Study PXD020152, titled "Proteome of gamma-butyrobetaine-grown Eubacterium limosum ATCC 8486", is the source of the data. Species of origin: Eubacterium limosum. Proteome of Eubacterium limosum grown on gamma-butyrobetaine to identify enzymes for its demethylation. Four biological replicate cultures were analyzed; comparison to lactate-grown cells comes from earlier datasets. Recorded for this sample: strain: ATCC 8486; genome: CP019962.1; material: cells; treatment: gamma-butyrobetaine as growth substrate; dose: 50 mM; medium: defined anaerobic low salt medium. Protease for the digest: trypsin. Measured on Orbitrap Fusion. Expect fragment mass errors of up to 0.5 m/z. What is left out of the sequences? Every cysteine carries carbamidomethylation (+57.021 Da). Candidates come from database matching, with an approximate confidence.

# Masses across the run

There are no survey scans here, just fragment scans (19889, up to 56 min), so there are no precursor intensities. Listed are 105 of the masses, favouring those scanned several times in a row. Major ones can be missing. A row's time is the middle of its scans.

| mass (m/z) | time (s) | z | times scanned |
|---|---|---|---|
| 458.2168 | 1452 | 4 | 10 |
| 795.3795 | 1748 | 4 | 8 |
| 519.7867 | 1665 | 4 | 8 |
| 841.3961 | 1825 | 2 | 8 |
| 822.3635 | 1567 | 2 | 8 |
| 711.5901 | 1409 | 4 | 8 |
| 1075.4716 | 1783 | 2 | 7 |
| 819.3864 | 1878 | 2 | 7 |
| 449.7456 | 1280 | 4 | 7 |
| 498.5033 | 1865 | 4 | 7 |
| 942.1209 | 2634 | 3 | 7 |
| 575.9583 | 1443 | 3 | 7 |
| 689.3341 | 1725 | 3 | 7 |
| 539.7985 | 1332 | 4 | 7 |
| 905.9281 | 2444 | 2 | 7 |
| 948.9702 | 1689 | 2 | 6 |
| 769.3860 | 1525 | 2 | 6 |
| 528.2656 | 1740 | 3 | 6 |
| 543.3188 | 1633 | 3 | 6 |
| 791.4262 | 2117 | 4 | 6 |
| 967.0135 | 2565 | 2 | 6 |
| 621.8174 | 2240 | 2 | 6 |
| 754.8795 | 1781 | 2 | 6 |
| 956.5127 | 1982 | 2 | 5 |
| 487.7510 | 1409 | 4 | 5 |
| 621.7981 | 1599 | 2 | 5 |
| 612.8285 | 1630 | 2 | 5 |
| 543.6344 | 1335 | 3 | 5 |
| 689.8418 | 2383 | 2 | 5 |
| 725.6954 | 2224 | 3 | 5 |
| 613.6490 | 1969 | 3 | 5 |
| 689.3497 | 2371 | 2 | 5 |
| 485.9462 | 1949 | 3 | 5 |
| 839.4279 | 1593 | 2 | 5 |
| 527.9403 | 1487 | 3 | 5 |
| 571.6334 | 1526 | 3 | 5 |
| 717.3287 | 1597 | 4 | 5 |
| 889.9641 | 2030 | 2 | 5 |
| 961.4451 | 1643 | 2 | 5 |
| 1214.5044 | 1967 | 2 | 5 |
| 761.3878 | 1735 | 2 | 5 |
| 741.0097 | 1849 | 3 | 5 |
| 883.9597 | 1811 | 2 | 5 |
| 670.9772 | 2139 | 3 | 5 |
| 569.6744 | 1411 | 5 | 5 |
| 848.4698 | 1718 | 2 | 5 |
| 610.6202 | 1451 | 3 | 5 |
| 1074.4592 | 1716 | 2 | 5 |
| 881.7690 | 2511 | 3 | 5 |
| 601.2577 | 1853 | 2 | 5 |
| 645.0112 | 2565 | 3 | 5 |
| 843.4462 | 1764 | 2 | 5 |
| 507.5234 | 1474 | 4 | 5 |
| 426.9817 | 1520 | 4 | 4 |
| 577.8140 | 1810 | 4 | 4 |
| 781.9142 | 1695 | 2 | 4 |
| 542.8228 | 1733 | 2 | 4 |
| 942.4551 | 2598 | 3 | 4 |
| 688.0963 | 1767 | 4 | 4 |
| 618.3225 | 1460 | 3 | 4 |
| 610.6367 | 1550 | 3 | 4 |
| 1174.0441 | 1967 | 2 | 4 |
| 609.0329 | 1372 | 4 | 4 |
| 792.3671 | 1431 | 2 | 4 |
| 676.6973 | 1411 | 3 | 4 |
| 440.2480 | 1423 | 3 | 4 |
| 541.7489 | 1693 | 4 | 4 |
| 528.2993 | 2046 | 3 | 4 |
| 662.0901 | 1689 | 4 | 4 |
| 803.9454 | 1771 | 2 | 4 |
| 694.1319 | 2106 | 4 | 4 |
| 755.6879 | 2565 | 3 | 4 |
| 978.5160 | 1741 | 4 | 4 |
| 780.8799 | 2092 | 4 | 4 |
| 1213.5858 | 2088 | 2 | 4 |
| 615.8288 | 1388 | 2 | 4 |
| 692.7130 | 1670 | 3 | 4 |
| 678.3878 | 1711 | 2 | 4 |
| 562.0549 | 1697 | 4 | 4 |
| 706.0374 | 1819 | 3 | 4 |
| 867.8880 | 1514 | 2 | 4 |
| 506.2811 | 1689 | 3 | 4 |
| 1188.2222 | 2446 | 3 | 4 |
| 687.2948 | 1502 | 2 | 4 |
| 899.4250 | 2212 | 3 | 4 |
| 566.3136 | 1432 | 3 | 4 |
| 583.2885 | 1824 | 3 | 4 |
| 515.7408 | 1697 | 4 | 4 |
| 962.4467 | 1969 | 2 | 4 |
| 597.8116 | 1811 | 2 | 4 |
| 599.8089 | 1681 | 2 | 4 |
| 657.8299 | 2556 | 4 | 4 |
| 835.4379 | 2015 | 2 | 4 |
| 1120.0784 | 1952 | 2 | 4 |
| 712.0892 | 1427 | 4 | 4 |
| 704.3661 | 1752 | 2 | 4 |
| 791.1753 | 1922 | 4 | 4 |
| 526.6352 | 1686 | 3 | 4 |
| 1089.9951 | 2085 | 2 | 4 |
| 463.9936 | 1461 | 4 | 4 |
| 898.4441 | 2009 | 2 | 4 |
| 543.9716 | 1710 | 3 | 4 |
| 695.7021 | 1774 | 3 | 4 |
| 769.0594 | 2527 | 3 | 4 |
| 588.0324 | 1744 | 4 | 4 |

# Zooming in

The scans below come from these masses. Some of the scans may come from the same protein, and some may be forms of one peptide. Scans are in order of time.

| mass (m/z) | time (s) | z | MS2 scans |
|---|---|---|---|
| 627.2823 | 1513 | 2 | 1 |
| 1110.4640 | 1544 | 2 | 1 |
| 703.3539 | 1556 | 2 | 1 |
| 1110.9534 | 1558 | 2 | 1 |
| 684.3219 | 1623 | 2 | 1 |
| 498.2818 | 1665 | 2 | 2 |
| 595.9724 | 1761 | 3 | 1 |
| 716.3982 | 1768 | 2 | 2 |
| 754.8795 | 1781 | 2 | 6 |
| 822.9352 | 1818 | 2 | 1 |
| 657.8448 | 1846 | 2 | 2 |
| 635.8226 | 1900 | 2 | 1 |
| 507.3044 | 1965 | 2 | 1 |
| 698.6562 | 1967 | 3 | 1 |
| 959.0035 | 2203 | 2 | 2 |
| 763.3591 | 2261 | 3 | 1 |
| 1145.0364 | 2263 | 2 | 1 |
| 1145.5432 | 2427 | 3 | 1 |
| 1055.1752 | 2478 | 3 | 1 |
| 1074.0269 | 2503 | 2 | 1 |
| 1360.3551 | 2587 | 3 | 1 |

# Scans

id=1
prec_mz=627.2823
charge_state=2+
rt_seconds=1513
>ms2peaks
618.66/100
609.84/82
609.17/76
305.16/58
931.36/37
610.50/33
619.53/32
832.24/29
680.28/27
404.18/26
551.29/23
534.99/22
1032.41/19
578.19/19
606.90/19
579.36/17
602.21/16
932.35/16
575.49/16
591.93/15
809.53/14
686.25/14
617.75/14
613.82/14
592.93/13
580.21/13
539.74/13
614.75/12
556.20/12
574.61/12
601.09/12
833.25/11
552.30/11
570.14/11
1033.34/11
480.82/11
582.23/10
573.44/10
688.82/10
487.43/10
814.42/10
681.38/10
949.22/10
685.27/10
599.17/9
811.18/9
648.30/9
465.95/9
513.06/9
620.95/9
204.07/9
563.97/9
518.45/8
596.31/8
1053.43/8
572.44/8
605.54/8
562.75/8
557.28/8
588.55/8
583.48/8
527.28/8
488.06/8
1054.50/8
Peptide: EADEEEFVTGK (99%)
Assignments:
| m/z | ion |
|---|---|
| 204.07 | y2 |
| 305.16 | y3 |
| 404.18 | y4 |
| 527.28 | y9^2 |
| 551.29 | y5 |
| 556.20 | b5-18 |
| 562.75 | y10^2 |
| 618.66 | parent-18^2 |
| 680.28 | y6 |
| 681.38 | y6 13C |
| 685.27 | b6-18 |
| 809.53 | y7 |
| 832.24 | b7-18 |
| 833.25 | b7-18 13C |
| 931.36 | b8-18 |
| 932.35 | b8-18 13C |
| 1032.41 | b9-18 |
| 1033.34 | b9-18 13C |
| 1053.43 | y9 |

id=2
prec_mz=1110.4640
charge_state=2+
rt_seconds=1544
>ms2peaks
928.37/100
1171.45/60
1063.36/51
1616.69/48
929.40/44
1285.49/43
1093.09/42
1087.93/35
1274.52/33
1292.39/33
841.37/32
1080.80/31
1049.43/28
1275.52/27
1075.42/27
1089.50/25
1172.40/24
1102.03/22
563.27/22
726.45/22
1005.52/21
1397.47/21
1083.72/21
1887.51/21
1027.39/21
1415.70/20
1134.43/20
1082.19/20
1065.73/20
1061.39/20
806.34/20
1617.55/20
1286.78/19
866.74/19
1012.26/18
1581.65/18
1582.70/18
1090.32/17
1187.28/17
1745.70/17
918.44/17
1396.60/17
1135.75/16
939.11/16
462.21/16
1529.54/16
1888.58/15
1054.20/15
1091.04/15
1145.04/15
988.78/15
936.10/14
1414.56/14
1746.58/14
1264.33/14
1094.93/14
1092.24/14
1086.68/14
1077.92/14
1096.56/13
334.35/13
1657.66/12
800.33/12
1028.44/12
Peptide: ITEMESDENGSVSDYTEEGK (99%)
Assignments:
| m/z | ion |
|---|---|
| 462.21 | y4 |
| 563.27 | y5 |
| 726.45 | y6 |
| 806.34 | b7 |
| 841.37 | y7 |
| 928.37 | y8 |
| 929.40 | y8 13C |
| 939.11 | y17^2 |
| 1027.39 | y9 |
| 1028.44 | y9 13C |
| 1049.43 | b9 |
| 1096.56 | y10-18 |
| 1171.45 | y11 |
| 1172.40 | y11 13C |
| 1274.52 | b12-18 |
| 1285.49 | y12 |
| 1292.39 | b12 |
| 1396.60 | y13-18 |
| 1414.56 | y13 |
| 1529.54 | y14 |
| 1616.69 | y15 |
| 1617.55 | y15 13C |
| 1657.66 | b15 |
| 1745.70 | y16 |
| 1746.58 | y16 13C |

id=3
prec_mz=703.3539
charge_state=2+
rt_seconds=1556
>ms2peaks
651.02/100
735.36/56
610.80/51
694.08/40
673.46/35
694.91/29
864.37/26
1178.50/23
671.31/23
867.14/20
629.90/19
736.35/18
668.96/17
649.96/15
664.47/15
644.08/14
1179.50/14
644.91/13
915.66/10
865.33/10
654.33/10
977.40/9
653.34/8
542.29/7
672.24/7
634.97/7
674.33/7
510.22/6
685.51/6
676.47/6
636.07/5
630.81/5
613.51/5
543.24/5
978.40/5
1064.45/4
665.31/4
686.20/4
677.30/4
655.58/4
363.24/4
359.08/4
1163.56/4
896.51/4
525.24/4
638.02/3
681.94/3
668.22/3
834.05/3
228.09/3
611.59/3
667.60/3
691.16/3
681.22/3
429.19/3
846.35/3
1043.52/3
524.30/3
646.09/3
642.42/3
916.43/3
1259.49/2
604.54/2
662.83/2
Peptide: VQNSLEPGAFSEK (99%)
Assignments:
| m/z | ion |
|---|---|
| 228.09 | b2 |
| 363.24 | y3 |
| 429.19 | b4 |
| 510.22 | y4 |
| 524.30 | b5-18 |
| 525.24 | b5-17 |
| 542.29 | b5 |
| 653.34 | b6-18 |
| 671.31 | b6 |
| 672.24 | b6 13C |
| 694.08 | parent-18^2 |
| 735.36 | y7 |
| 736.35 | y7 13C |
| 846.35 | y8-18 |
| 864.37 | y8 |
| 865.33 | y8 13C |
| 896.51 | b9 |
| 977.40 | y9 |
| 978.40 | y9 13C |
| 1043.52 | b10 |
| 1064.45 | y10 |
| 1178.50 | y11 |
| 1179.50 | y11 13C |
| 1259.49 | b12 |

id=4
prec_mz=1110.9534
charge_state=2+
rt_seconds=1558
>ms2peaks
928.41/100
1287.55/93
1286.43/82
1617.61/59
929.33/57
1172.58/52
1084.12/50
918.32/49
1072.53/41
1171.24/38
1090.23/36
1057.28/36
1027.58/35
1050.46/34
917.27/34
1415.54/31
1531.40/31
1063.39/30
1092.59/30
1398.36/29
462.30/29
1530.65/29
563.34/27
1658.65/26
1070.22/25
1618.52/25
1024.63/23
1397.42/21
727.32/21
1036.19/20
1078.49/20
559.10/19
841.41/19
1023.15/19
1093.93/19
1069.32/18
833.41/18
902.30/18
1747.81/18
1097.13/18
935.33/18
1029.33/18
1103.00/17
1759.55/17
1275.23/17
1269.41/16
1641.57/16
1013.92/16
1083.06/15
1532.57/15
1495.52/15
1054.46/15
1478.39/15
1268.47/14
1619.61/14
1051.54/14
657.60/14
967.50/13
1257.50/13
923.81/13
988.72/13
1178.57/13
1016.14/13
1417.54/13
Compared with scan 2, this peptide measures about 0.98 Da heavier. The peaks in common include that scan's y4, y5, y7, y8 and y9.
Peptide: ITEMESDEN(deam)GSVSDYTEEGK (98%)
Assignments:
| m/z | ion |
|---|---|
| 462.30 | y4 |
| 563.34 | y5 |
| 841.41 | y7 |
| 928.41 | y8 |
| 929.33 | y8 13C |
| 935.33 | b8 |
| 1027.58 | y9 |
| 1050.46 | b9 |
| 1051.54 | b9 13C |
| 1054.46 | y19^2 |
| 1286.43 | y12 |
| 1415.54 | y13 |
| 1495.52 | b14 |
| 1530.65 | y14 |
| 1617.61 | y15 |
| 1618.52 | y15 13C |
| 1641.57 | b15-17 |
| 1658.65 | b15 |

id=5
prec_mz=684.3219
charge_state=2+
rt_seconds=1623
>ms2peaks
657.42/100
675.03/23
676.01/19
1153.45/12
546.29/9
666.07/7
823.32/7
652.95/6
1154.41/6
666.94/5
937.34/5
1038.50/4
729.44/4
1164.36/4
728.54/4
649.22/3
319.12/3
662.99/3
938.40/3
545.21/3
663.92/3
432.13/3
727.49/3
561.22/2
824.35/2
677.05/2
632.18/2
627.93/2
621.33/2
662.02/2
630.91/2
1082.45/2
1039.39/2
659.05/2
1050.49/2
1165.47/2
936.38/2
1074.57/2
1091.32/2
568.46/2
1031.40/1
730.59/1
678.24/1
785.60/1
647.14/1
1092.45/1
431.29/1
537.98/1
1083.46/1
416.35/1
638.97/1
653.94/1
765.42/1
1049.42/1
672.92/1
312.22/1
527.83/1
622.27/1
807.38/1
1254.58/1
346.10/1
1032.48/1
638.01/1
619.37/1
Peptide: LTDTNFDEIDGK (99%)
Assignments:
| m/z | ion |
|---|---|
| 319.12 | y3 |
| 432.13 | y4 |
| 545.21 | b5 |
| 561.22 | y5 |
| 627.93 | y11^2 |
| 675.03 | parent-18^2 |
| 823.32 | y7 |
| 824.35 | y7 13C |
| 937.34 | y8 |
| 938.40 | y8 13C |
| 1038.50 | y9 |
| 1039.39 | y9 13C |
| 1153.45 | y10 |
| 1154.41 | y10 13C |
| 1164.36 | b10 |
| 1165.47 | b10 13C |

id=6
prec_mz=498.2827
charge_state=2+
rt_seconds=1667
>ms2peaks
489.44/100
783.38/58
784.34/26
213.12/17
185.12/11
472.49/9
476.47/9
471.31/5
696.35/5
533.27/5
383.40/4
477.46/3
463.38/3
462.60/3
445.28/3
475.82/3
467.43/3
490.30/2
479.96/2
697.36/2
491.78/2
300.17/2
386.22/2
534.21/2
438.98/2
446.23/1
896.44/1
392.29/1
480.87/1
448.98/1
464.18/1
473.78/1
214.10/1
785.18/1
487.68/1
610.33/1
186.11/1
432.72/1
Peptide: VLSYFPAAK (99%)
Assignments:
| m/z | ion |
|---|---|
| 185.12 | a2 |
| 213.12 | b2 |
| 300.17 | b3 |
| 386.22 | y4 |
| 445.28 | b4-18 |
| 463.38 | b4 |
| 464.18 | b4 13C |
| 489.44 | parent-18^2 |
| 533.27 | y5 |
| 534.21 | y5 13C |
| 610.33 | b5 |
| 696.35 | y6 |
| 697.36 | y6 13C |
| 783.38 | y7 |
| 784.34 | y7 13C |

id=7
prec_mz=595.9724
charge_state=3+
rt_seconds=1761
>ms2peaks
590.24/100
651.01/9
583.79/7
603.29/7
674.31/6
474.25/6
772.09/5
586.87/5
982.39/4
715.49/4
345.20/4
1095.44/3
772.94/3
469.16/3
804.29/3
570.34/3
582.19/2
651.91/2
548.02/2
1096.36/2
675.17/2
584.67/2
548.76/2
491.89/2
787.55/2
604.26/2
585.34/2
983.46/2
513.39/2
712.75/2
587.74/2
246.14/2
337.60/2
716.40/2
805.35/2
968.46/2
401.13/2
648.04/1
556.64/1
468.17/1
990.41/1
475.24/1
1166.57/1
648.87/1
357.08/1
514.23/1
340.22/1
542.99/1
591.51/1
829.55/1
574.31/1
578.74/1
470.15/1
Peptide: QDLEIREDLAEEVAR (99%)
Assignments:
| m/z | ion |
|---|---|
| 345.20 | y3 |
| 469.16 | b4-17 |
| 470.15 | b4-17 13C |
| 474.25 | y4 |
| 475.24 | y4 13C |
| 582.19 | b5-17 |
| 590.24 | parent-18^3 |
| 603.29 | y5 |
| 604.26 | y5 13C |
| 651.01 | y11^2 |
| 674.31 | y6 |
| 675.17 | y6 13C |
| 715.49 | y12^2 |
| 772.09 | y13^2 |
| 787.55 | y7 |
| 982.39 | b8-17 |
| 983.46 | b8-17 13C |

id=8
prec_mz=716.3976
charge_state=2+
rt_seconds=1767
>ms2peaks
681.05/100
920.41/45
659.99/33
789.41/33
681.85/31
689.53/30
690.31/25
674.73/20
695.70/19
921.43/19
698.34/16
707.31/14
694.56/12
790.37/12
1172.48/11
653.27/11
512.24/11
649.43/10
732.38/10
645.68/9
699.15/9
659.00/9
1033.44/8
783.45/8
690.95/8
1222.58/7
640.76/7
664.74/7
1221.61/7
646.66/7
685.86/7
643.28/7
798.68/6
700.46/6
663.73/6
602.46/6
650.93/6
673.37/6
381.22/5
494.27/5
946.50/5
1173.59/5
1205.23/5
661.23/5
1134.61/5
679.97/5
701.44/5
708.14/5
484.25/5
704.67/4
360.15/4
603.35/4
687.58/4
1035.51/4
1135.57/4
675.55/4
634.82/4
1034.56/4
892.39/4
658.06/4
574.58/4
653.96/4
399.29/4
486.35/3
Peptide: IPSTIMGGTTLVGGK (99%)
Assignments:
| m/z | ion |
|---|---|
| 360.15 | y4 |
| 381.22 | b4-18 |
| 399.29 | b4 |
| 484.25 | a5 |
| 494.27 | b5-18 |
| 512.24 | b5 |
| 643.28 | b6 |
| 659.99 | y14^2 |
| 700.46 | b7 |
| 707.31 | parent-18^2 |
| 732.38 | y8 |
| 789.41 | y9 |
| 790.37 | y9 13C |
| 920.41 | y10 |
| 921.43 | y10 13C |
| 1033.44 | y11 |
| 1034.56 | y11 13C |
| 1134.61 | y12 |
| 1135.57 | y12 13C |
| 1221.61 | y13 |

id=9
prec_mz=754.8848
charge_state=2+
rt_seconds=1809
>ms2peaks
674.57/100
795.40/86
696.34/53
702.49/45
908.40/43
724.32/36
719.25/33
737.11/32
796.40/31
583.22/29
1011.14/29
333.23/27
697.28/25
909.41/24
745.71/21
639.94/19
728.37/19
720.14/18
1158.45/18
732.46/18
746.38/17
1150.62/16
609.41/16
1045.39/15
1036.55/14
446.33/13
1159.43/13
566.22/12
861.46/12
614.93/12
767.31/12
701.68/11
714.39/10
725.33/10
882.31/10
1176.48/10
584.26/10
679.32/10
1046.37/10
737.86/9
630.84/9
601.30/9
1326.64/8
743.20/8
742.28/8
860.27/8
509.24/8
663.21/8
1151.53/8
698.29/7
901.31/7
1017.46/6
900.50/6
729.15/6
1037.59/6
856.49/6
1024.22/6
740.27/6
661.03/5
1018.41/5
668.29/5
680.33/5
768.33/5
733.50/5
Peptide: ETQNQIADYLSVK (99%)
Assignments:
| m/z | ion |
|---|---|
| 333.23 | y3 |
| 446.33 | y4 |
| 583.22 | b5-18 |
| 601.30 | b5 |
| 609.41 | y5 |
| 639.94 | y11^2 |
| 696.34 | b6-18 |
| 714.39 | b6 |
| 724.32 | y6 |
| 725.33 | y6 13C |
| 745.71 | parent-18^2 |
| 767.31 | b7-18 |
| 795.40 | y7 |
| 796.40 | y7 13C |
| 882.31 | b8-18 |
| 900.50 | b8 |
| 908.40 | y8 |
| 909.41 | y8 13C |
| 1036.55 | y9 |
| 1037.59 | y9 13C |
| 1045.39 | b9-18 |
| 1046.37 | b9-18 13C |
| 1150.62 | y10 |
| 1151.53 | y10 13C |
| 1158.45 | b10-18 |
| 1159.43 | b10-18 13C |
| 1176.48 | b10 |

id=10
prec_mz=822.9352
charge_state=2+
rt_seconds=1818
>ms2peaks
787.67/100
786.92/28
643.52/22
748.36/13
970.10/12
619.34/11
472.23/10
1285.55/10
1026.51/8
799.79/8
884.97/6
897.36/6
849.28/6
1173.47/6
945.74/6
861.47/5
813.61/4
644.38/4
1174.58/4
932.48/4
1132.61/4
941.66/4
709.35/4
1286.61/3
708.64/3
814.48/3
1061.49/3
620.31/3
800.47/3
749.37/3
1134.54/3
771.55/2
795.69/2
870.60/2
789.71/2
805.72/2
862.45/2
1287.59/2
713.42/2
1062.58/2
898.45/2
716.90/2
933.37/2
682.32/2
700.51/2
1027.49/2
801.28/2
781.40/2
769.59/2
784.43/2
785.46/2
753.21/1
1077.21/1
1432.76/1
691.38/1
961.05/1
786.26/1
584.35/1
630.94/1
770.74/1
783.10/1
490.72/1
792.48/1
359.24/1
Peptide: IVDGQAEAIEFPVTR (99%)
Assignments:
| m/z | ion |
|---|---|
| 472.23 | y4 |
| 619.34 | y5 |
| 620.31 | y5 13C |
| 748.36 | y6 |
| 749.37 | y6 13C |
| 861.47 | y7 |
| 862.45 | y7 13C |
| 897.36 | b9 |
| 898.45 | b9 13C |
| 932.48 | y8 |
| 933.37 | y8 13C |
| 1026.51 | b10 |
| 1027.49 | b10 13C |
| 1061.49 | y9 |
| 1062.58 | y9 13C |
| 1132.61 | y10 |
| 1173.47 | b11 |
| 1174.58 | b11 13C |

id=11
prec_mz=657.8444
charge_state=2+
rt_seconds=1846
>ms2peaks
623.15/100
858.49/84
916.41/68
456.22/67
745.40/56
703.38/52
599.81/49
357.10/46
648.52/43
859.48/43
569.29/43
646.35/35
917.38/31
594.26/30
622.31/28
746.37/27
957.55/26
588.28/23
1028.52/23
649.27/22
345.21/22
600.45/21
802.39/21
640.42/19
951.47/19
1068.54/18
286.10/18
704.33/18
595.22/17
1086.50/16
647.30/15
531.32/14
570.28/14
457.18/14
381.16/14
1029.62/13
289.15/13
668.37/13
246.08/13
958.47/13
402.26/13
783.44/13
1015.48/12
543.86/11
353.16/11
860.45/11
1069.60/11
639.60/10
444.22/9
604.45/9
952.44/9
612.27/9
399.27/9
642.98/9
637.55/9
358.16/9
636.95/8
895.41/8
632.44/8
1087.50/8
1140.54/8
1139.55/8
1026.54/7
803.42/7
Peptide: EVAVNVDWINR (99%)
Assignments:
| m/z | ion |
|---|---|
| 289.15 | y2 |
| 381.16 | b4-18 |
| 399.27 | b4 |
| 402.26 | y3 |
| 543.86 | y9^2 |
| 588.28 | y4 |
| 594.26 | b6-18 |
| 612.27 | b6 |
| 648.52 | parent-18^2 |
| 703.38 | y5 |
| 704.33 | y5 13C |
| 802.39 | y6 |
| 803.42 | y6 13C |
| 895.41 | b8-18 |
| 916.41 | y7 |
| 917.38 | y7 13C |
| 1015.48 | y8 |
| 1026.54 | b9 |
| 1068.54 | y9-18 |
| 1069.60 | y9-18 13C |
| 1086.50 | y9 |
| 1087.50 | y9 13C |
| 1140.54 | b10 |

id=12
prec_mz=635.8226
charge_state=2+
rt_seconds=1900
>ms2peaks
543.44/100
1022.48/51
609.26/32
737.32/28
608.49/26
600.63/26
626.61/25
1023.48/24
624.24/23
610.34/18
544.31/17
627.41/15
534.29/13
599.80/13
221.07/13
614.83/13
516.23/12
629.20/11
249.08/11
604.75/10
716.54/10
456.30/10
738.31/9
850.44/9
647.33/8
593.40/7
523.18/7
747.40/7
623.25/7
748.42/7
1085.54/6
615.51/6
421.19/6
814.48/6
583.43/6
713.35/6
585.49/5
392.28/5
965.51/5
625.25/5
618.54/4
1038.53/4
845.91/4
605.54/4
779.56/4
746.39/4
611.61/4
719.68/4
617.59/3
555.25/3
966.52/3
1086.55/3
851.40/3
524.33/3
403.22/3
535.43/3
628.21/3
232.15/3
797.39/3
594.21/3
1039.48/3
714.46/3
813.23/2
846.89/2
Peptide: TFGDILTMSGTK (99%)
Assignments:
| m/z | ion |
|---|---|
| 221.07 | a2 |
| 249.08 | b2 |
| 392.28 | y4 |
| 403.22 | b4-18 |
| 421.19 | b4 |
| 516.23 | b5-18 |
| 523.18 | y5 |
| 524.33 | y5 13C |
| 534.29 | b5 |
| 535.43 | b5 13C |
| 624.24 | y6 |
| 625.25 | y6 13C |
| 626.61 | parent-18^2 |
| 629.20 | b6-18 |
| 647.33 | b6 |
| 737.32 | y7 |
| 738.31 | y7 13C |
| 850.44 | y8 |
| 965.51 | y9 |
| 1022.48 | y10 |
| 1023.48 | b10 |

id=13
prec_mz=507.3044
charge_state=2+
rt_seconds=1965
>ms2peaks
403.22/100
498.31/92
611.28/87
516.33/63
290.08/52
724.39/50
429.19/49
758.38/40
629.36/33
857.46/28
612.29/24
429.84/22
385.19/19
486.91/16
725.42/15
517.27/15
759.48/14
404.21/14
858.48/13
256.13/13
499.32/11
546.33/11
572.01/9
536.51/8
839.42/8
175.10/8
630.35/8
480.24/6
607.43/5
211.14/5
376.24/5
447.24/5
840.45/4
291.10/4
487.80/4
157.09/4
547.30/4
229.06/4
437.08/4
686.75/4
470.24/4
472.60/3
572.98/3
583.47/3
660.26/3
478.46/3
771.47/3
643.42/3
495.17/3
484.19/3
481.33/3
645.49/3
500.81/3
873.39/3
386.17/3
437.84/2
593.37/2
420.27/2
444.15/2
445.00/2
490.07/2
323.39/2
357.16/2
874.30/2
Peptide: GVVELLIDR (50%); GVVELLLDR (50%)
Assignments under the best match:
| m/z | ion |
|---|---|
| 175.10 | y1 |
| 256.13 | b3 |
| 290.08 | y2 |
| 357.16 | a4 |
| 385.19 | b4 |
| 403.22 | y3 |
| 404.21 | y3 13C |
| 429.19 | y7^2 |
| 480.24 | b5-18 |
| 498.31 | parent-18^2 |
| 516.33 | y4 |
| 517.27 | y4 13C |
| 593.37 | b6-18 |
| 611.28 | b6 |
| 629.36 | y5 |
| 630.35 | y5 13C |
| 724.39 | b7 |
| 725.42 | b7 13C |
| 758.38 | y6 |
| 759.48 | y6 13C |
| 839.42 | b8 |
| 857.46 | y7 |
| 858.48 | y7 13C |

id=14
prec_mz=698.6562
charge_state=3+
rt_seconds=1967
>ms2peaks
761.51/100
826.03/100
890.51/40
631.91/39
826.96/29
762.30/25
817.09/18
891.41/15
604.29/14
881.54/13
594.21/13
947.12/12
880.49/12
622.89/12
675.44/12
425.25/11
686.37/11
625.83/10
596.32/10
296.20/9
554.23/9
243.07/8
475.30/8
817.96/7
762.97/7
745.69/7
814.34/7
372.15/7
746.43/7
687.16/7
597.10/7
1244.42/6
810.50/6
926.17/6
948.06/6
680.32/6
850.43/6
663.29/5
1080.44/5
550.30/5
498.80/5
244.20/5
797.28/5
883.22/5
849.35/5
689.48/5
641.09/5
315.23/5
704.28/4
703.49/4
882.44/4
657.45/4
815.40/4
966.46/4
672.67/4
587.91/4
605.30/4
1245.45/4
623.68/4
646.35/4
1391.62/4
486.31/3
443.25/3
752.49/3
Peptide: LANEGDDVSIDDFVECAPK (90%)
Assignments:
| m/z | ion |
|---|---|
| 243.07 | b5^2 |
| 315.23 | y3 |
| 475.30 | y4 |
| 498.80 | b10-18^2 |
| 604.29 | y5 |
| 605.30 | y5 13C |
| 622.89 | b12^2 |
| 631.91 | y11-18^2 |
| 641.09 | y11^2 |
| 686.37 | y6-17 |
| 703.49 | y6 |
| 810.50 | b15^2 |
| 814.34 | b8 |
| 815.40 | b8 13C |
| 850.43 | y7 |
| 881.54 | b16-18^2 |
| 890.51 | b16^2 |
| 926.17 | b17^2 |
| 1080.44 | y9 |
| 1244.42 | b12 |
| 1245.45 | b12 13C |
| 1391.62 | b13 |

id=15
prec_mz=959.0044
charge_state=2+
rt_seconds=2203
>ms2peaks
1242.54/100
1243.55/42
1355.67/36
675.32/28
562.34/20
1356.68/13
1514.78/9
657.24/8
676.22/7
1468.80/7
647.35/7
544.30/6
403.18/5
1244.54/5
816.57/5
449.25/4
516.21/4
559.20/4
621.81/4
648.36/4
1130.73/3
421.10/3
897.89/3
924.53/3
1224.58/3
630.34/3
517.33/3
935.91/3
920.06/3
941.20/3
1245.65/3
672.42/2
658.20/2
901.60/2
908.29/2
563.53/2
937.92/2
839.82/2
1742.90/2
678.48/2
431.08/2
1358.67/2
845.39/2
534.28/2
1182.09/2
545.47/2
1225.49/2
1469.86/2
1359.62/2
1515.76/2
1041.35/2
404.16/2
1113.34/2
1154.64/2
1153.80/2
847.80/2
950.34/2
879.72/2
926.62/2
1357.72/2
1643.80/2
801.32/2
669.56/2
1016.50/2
Peptide: N(deam)GIYILPENTELGVEVR (95%)
Assignments:
| m/z | ion |
|---|---|
| 403.18 | y3 |
| 404.16 | y3 13C |
| 421.10 | a4 |
| 431.08 | b4-18 |
| 449.25 | b4 |
| 534.28 | a5 |
| 544.30 | b5-18 |
| 545.47 | b5-18 13C |
| 559.20 | y5 |
| 562.34 | b5 |
| 563.53 | b5 13C |
| 621.81 | y11^2 |
| 647.35 | a6 |
| 657.24 | b6-18 |
| 672.42 | y6 |
| 675.32 | b6 |
| 676.22 | b6 13C |
| 678.48 | y12^2 |
| 816.57 | y14^2 |
| 1224.58 | y11-18 |
| 1242.54 | y11 |
| 1243.55 | y11 13C |
| 1355.67 | y12 |
| 1356.68 | y12 13C |
| 1358.67 | b12 |
| 1359.62 | b12 13C |
| 1468.80 | y13 |
| 1469.86 | y13 13C |
| 1514.78 | b14 |
| 1515.76 | b14 13C |
| 1643.80 | b15 |
| 1742.90 | b16 |

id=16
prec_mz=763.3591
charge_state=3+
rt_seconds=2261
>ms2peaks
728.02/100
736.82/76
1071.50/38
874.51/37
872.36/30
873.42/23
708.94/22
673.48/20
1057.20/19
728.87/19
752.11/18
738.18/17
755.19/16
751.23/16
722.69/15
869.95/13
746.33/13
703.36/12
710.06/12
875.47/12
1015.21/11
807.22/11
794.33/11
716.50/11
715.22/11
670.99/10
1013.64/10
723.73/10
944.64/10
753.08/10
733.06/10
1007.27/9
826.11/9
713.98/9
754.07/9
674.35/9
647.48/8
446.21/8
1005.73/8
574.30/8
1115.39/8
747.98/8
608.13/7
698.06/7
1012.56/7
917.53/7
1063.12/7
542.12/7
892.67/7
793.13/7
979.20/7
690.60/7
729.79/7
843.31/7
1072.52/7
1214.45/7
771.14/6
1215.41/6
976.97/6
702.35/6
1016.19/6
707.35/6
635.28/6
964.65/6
Peptide: TYACELDFDVMAGLQQDAIK (90%)
Assignments:
| m/z | ion |
|---|---|
| 446.21 | y4 |
| 574.30 | y5 |
| 673.48 | b11^2 |
| 702.35 | y6 |
| 708.94 | b12^2 |
| 736.82 | b13^2 |
| 738.18 | b6 |
| 794.33 | b14^2 |
| 872.36 | y8 |
| 976.97 | y17^2 |
| 1012.56 | y18^2 |
| 1015.21 | b18^2 |
| 1071.50 | b19^2 |
| 1115.39 | b9 |
| 1214.45 | b10 |
| 1215.41 | b10 13C |

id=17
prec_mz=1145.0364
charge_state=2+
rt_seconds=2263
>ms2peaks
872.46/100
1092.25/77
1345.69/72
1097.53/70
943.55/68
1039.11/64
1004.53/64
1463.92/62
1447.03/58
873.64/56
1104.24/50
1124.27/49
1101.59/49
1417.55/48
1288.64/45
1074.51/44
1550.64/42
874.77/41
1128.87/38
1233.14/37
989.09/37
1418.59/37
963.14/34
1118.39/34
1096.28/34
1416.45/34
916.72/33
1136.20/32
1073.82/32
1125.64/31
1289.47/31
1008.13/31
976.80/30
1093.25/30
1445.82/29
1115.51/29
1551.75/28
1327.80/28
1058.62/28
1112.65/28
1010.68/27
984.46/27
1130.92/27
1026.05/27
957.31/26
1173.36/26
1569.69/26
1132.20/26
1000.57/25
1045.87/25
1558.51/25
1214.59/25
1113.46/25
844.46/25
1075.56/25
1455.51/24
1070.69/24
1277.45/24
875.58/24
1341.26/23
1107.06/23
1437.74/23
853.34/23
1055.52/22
Peptide: TYACELDFDVMAGLQQDAIK picked at isotope +1 (90%)
Assignments:
| m/z | ion |
|---|---|
| 853.34 | b7 |
| 872.46 | y8 |
| 873.64 | y8 13C |
| 943.55 | y9 |
| 1074.51 | y10 |
| 1075.56 | y10 13C |
| 1115.51 | b9 |
| 1214.59 | b10 |
| 1288.64 | y12 |
| 1289.47 | y12 13C |
| 1455.51 | b13-18 |
| 1550.64 | y14 |
| 1551.75 | y14 13C |

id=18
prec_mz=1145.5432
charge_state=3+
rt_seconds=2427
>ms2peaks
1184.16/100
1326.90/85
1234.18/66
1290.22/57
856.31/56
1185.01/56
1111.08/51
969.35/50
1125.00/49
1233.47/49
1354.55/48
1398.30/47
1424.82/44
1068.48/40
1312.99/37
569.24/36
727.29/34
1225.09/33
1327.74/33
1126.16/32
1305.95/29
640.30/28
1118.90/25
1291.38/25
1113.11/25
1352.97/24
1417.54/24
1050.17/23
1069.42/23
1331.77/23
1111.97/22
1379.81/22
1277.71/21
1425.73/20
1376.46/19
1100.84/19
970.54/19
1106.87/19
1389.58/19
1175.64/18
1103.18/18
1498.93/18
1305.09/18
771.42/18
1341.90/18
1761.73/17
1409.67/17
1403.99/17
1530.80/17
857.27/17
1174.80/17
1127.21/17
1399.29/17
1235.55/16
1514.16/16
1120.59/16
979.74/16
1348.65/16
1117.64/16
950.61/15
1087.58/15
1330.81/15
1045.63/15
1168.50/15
Peptide: YPVAVAGIMGGANSEITENTEYVVLESACFDK (90%)
Assignments:
| m/z | ion |
|---|---|
| 569.24 | y4 |
| 640.30 | y5 |
| 727.29 | y6 |
| 771.42 | b8 |
| 856.31 | y7 |
| 857.27 | y7 13C |
| 969.35 | y8 |
| 970.54 | y8 13C |
| 1068.48 | y9 |
| 1069.42 | y9 13C |
| 1087.58 | b12 |
| 1117.64 | y19^2 |
| 1174.80 | y20^2 |
| 1184.16 | b23^2 |
| 1233.47 | b24^2 |
| 1290.22 | b25^2 |
| 1354.55 | b26^2 |
| 1398.30 | b27^2 |
| 1417.54 | y26^2 or b15 |
| 1424.82 | b28-18^2 |
| 1514.16 | b29^2 |
| 1530.80 | b16 |

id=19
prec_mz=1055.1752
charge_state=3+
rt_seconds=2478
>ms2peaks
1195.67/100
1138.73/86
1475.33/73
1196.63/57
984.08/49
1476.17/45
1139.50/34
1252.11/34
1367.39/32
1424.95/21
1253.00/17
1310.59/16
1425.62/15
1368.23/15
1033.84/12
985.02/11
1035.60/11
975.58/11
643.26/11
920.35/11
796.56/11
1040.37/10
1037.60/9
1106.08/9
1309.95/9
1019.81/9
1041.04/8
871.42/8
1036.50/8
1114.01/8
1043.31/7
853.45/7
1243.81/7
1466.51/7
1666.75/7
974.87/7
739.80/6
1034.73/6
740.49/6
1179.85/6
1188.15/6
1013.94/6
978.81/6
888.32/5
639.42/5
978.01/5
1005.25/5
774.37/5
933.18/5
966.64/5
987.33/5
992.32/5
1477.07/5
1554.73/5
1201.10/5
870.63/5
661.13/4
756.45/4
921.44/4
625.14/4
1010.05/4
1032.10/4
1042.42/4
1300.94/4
Peptide: TLTDDDINPVMDEILSDLKN(deam)GFNAQLRD (60%); TLTDDDINPVMDEILSDLKNGFN(deam)AQLRD (20%); TLTDDDINPVMDEILSDLKNGFNAQ(deam)LRD (5%)
Assignments under the best match:
| m/z | ion |
|---|---|
| 643.26 | b6-18 |
| 661.13 | b6 |
| 739.80 | y13^2 |
| 774.37 | b7 |
| 796.56 | y14^2 |
| 888.32 | b8 |
| 920.35 | y8 |
| 921.44 | y8 13C |
| 974.87 | y17^2 |
| 984.08 | y26^3 |
| 1035.60 | y9 |
| 1036.50 | y9 13C |
| 1040.37 | y18^2 |
| 1138.73 | y20^2 |
| 1195.67 | y21^2 |
| 1252.11 | y22^2 |
| 1309.95 | y23^2 |
| 1367.39 | y24^2 |
| 1424.95 | y25^2 |
| 1475.33 | y26^2 |

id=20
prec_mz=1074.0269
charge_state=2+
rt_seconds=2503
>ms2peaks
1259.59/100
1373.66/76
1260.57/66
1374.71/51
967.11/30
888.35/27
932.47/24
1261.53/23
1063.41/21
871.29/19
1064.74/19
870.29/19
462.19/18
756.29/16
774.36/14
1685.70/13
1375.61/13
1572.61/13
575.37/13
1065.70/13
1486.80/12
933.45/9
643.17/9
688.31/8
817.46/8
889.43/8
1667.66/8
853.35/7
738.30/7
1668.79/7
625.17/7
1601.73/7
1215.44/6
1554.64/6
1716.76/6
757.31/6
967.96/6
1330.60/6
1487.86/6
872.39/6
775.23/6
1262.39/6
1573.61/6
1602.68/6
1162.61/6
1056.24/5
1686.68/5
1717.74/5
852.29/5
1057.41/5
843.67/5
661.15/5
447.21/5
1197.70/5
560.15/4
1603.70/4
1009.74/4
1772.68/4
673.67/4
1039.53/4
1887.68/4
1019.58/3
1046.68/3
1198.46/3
Peptide: TLTDDDINPVMDEILSDLK (99%)
Assignments:
| m/z | ion |
|---|---|
| 462.19 | y4 |
| 575.37 | y5 |
| 643.17 | b6-18 |
| 661.15 | b6 |
| 688.31 | y6 |
| 756.29 | b7-18 |
| 774.36 | b7 |
| 775.23 | b7 13C |
| 817.46 | y7 |
| 870.29 | b8-18 |
| 871.29 | b8-17 |
| 872.39 | b8-17 13C |
| 888.35 | b8 |
| 889.43 | b8 13C |
| 932.47 | y8 |
| 933.45 | y8 13C |
| 967.11 | y17^2 |
| 1063.41 | y9 |
| 1064.74 | parent-18^2 |
| 1162.61 | y10 |
| 1215.44 | b11 |
| 1259.59 | y11 |
| 1260.57 | y11 13C |
| 1330.60 | b12 |
| 1373.66 | y12 |
| 1374.71 | y12 13C |
| 1486.80 | y13 |
| 1487.86 | y13 13C |
| 1554.64 | b14-18 |
| 1572.61 | b14 |
| 1573.61 | b14 13C |
| 1601.73 | y14 |
| 1602.68 | y14 13C |
| 1667.66 | b15-18 |
| 1685.70 | b15 |
| 1686.68 | b15 13C |
| 1716.76 | y15 |
| 1717.74 | y15 13C |
| 1772.68 | b16 |
| 1887.68 | b17 |

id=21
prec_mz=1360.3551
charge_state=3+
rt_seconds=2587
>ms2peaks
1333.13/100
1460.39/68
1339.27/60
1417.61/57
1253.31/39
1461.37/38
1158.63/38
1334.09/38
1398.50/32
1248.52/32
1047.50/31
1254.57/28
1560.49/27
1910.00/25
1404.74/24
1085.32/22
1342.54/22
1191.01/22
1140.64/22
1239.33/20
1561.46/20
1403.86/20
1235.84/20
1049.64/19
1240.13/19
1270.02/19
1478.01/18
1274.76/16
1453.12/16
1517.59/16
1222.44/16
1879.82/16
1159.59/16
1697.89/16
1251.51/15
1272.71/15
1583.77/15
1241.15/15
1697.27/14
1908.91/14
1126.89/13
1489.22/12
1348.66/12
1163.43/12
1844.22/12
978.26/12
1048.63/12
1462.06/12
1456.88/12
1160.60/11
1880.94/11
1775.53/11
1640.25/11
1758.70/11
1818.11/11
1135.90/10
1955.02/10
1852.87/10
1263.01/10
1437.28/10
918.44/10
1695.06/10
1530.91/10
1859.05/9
Peptide: EITPEQFLSINPDVIIVGGTGQADAYDALMSDASLANLK picked at isotope +2 (70%); EITPEQFLSINPDVIIVGGTGQ(deam)ADAYDALMSDASLANLK picked at isotope +1 (15%)
Assignments under the best match:
| m/z | ion |
|---|---|
| 918.44 | y9 |
| 1047.50 | y21-18^2 |
| 1049.64 | y10 |
| 1085.32 | y22^2 |
| 1140.64 | b10-18 |
| 1158.63 | b10 |
| 1159.59 | b10 13C |
| 1191.01 | y24^2 or b23^2 |
| 1248.52 | b24^2 |
| 1254.57 | b11-18 |
| 1272.71 | b11 |
| 1274.76 | b25-18^2 |
| 1348.66 | y13 |
| 1460.39 | y29^2 |
| 1560.49 | y31^2 |
| 1583.77 | b14 |
| 1697.89 | y16 |
| 1852.87 | b36^2 |
| 1879.82 | y18-17 |
| 1880.94 | y18-17 13C |
| 1908.91 | b17 or y37-18^2 |

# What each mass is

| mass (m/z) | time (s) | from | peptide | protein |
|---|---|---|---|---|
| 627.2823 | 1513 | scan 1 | EADEEEFVTGK | HD domain-containing protein (A0ABT5UTZ4) |
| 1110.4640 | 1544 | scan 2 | ITEMESDENGSVSDYTEEGK | HD domain-containing protein (A0ABT5UTZ4) |
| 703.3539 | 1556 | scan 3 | VQNSLEPGAFSEK | HD domain-containing protein (A0ABT5UTZ4) |
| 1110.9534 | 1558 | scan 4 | ITEMESDEN(deam)GSVSDYTEEGK | HD domain-containing protein (A0ABT5UTZ4) |
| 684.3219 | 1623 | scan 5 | LTDTNFDEIDGK | HD domain-containing protein (A0ABT5UTZ4) |
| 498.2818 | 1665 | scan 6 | VLSYFPAAK | HD domain-containing protein (A0ABT5UTZ4) |
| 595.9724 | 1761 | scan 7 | QDLEIREDLAEEVAR | pheT |
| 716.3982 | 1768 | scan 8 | IPSTIMGGTTLVGGK | pheT |
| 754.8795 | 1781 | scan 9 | ETQNQIADYLSVK | pheT |
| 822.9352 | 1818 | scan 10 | IVDGQAEAIEFPVTR | trkA |
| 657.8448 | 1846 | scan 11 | EVAVNVDWINR | pheT |
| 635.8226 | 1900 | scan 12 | TFGDILTMSGTK | pheT |
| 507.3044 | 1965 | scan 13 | GVVELLIDR (I or L uncertain) | pheT |
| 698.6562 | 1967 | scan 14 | LANEGDDVSIDDFVECAPK | HD domain-containing protein (A0ABT5UTZ4) |
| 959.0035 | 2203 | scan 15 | N(deam)GIYILPENTELGVEVR | pheT |
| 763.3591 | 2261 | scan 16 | TYACELDFDVMAGLQQDAIK | pheT |
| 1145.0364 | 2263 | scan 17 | TYACELDFDVMAGLQQDAIK picked at isotope +1 | pheT |
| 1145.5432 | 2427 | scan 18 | YPVAVAGIMGGANSEITENTEYVVLESACFDK | pheT |
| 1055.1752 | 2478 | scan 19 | TLTDDDINPVMDEILSDLKN(deam)GFNAQLRD (site uncertain) | pheT |
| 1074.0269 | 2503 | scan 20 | TLTDDDINPVMDEILSDLK | pheT |
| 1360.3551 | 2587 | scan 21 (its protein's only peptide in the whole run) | EITPEQFLSINPDVIIVGGTGQADAYDALMSDASLANLK picked at isotope +2 (uncertain) | Fe/B12 periplasmic-binding domain-containing protein (A0AAC9QTA9) (rests on one peptide) |

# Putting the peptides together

- Scans 1, 2, 3, 4, 5, 6 and 14: 6 peptides of HD domain-containing protein (PTZ04_19400, A0ABT5UTZ4). These scans cover residues 37-48, 54-64, 88-106, 141-149, 197-216 and 288-300 of its 314 residues.
- Scans 7, 8, 9, 11, 12, 13, 15, 16, 17, 18, 19 and 20: 11 peptides of Phenylalanine--tRNA ligase beta subunit (pheT, A0AAC9W4F7). These scans cover residues 20-31, 138-154, 203-215, 317-348, 412-422, 461-475, 482-496, 617-625, 676-695 and 767-794 of its 794 residues.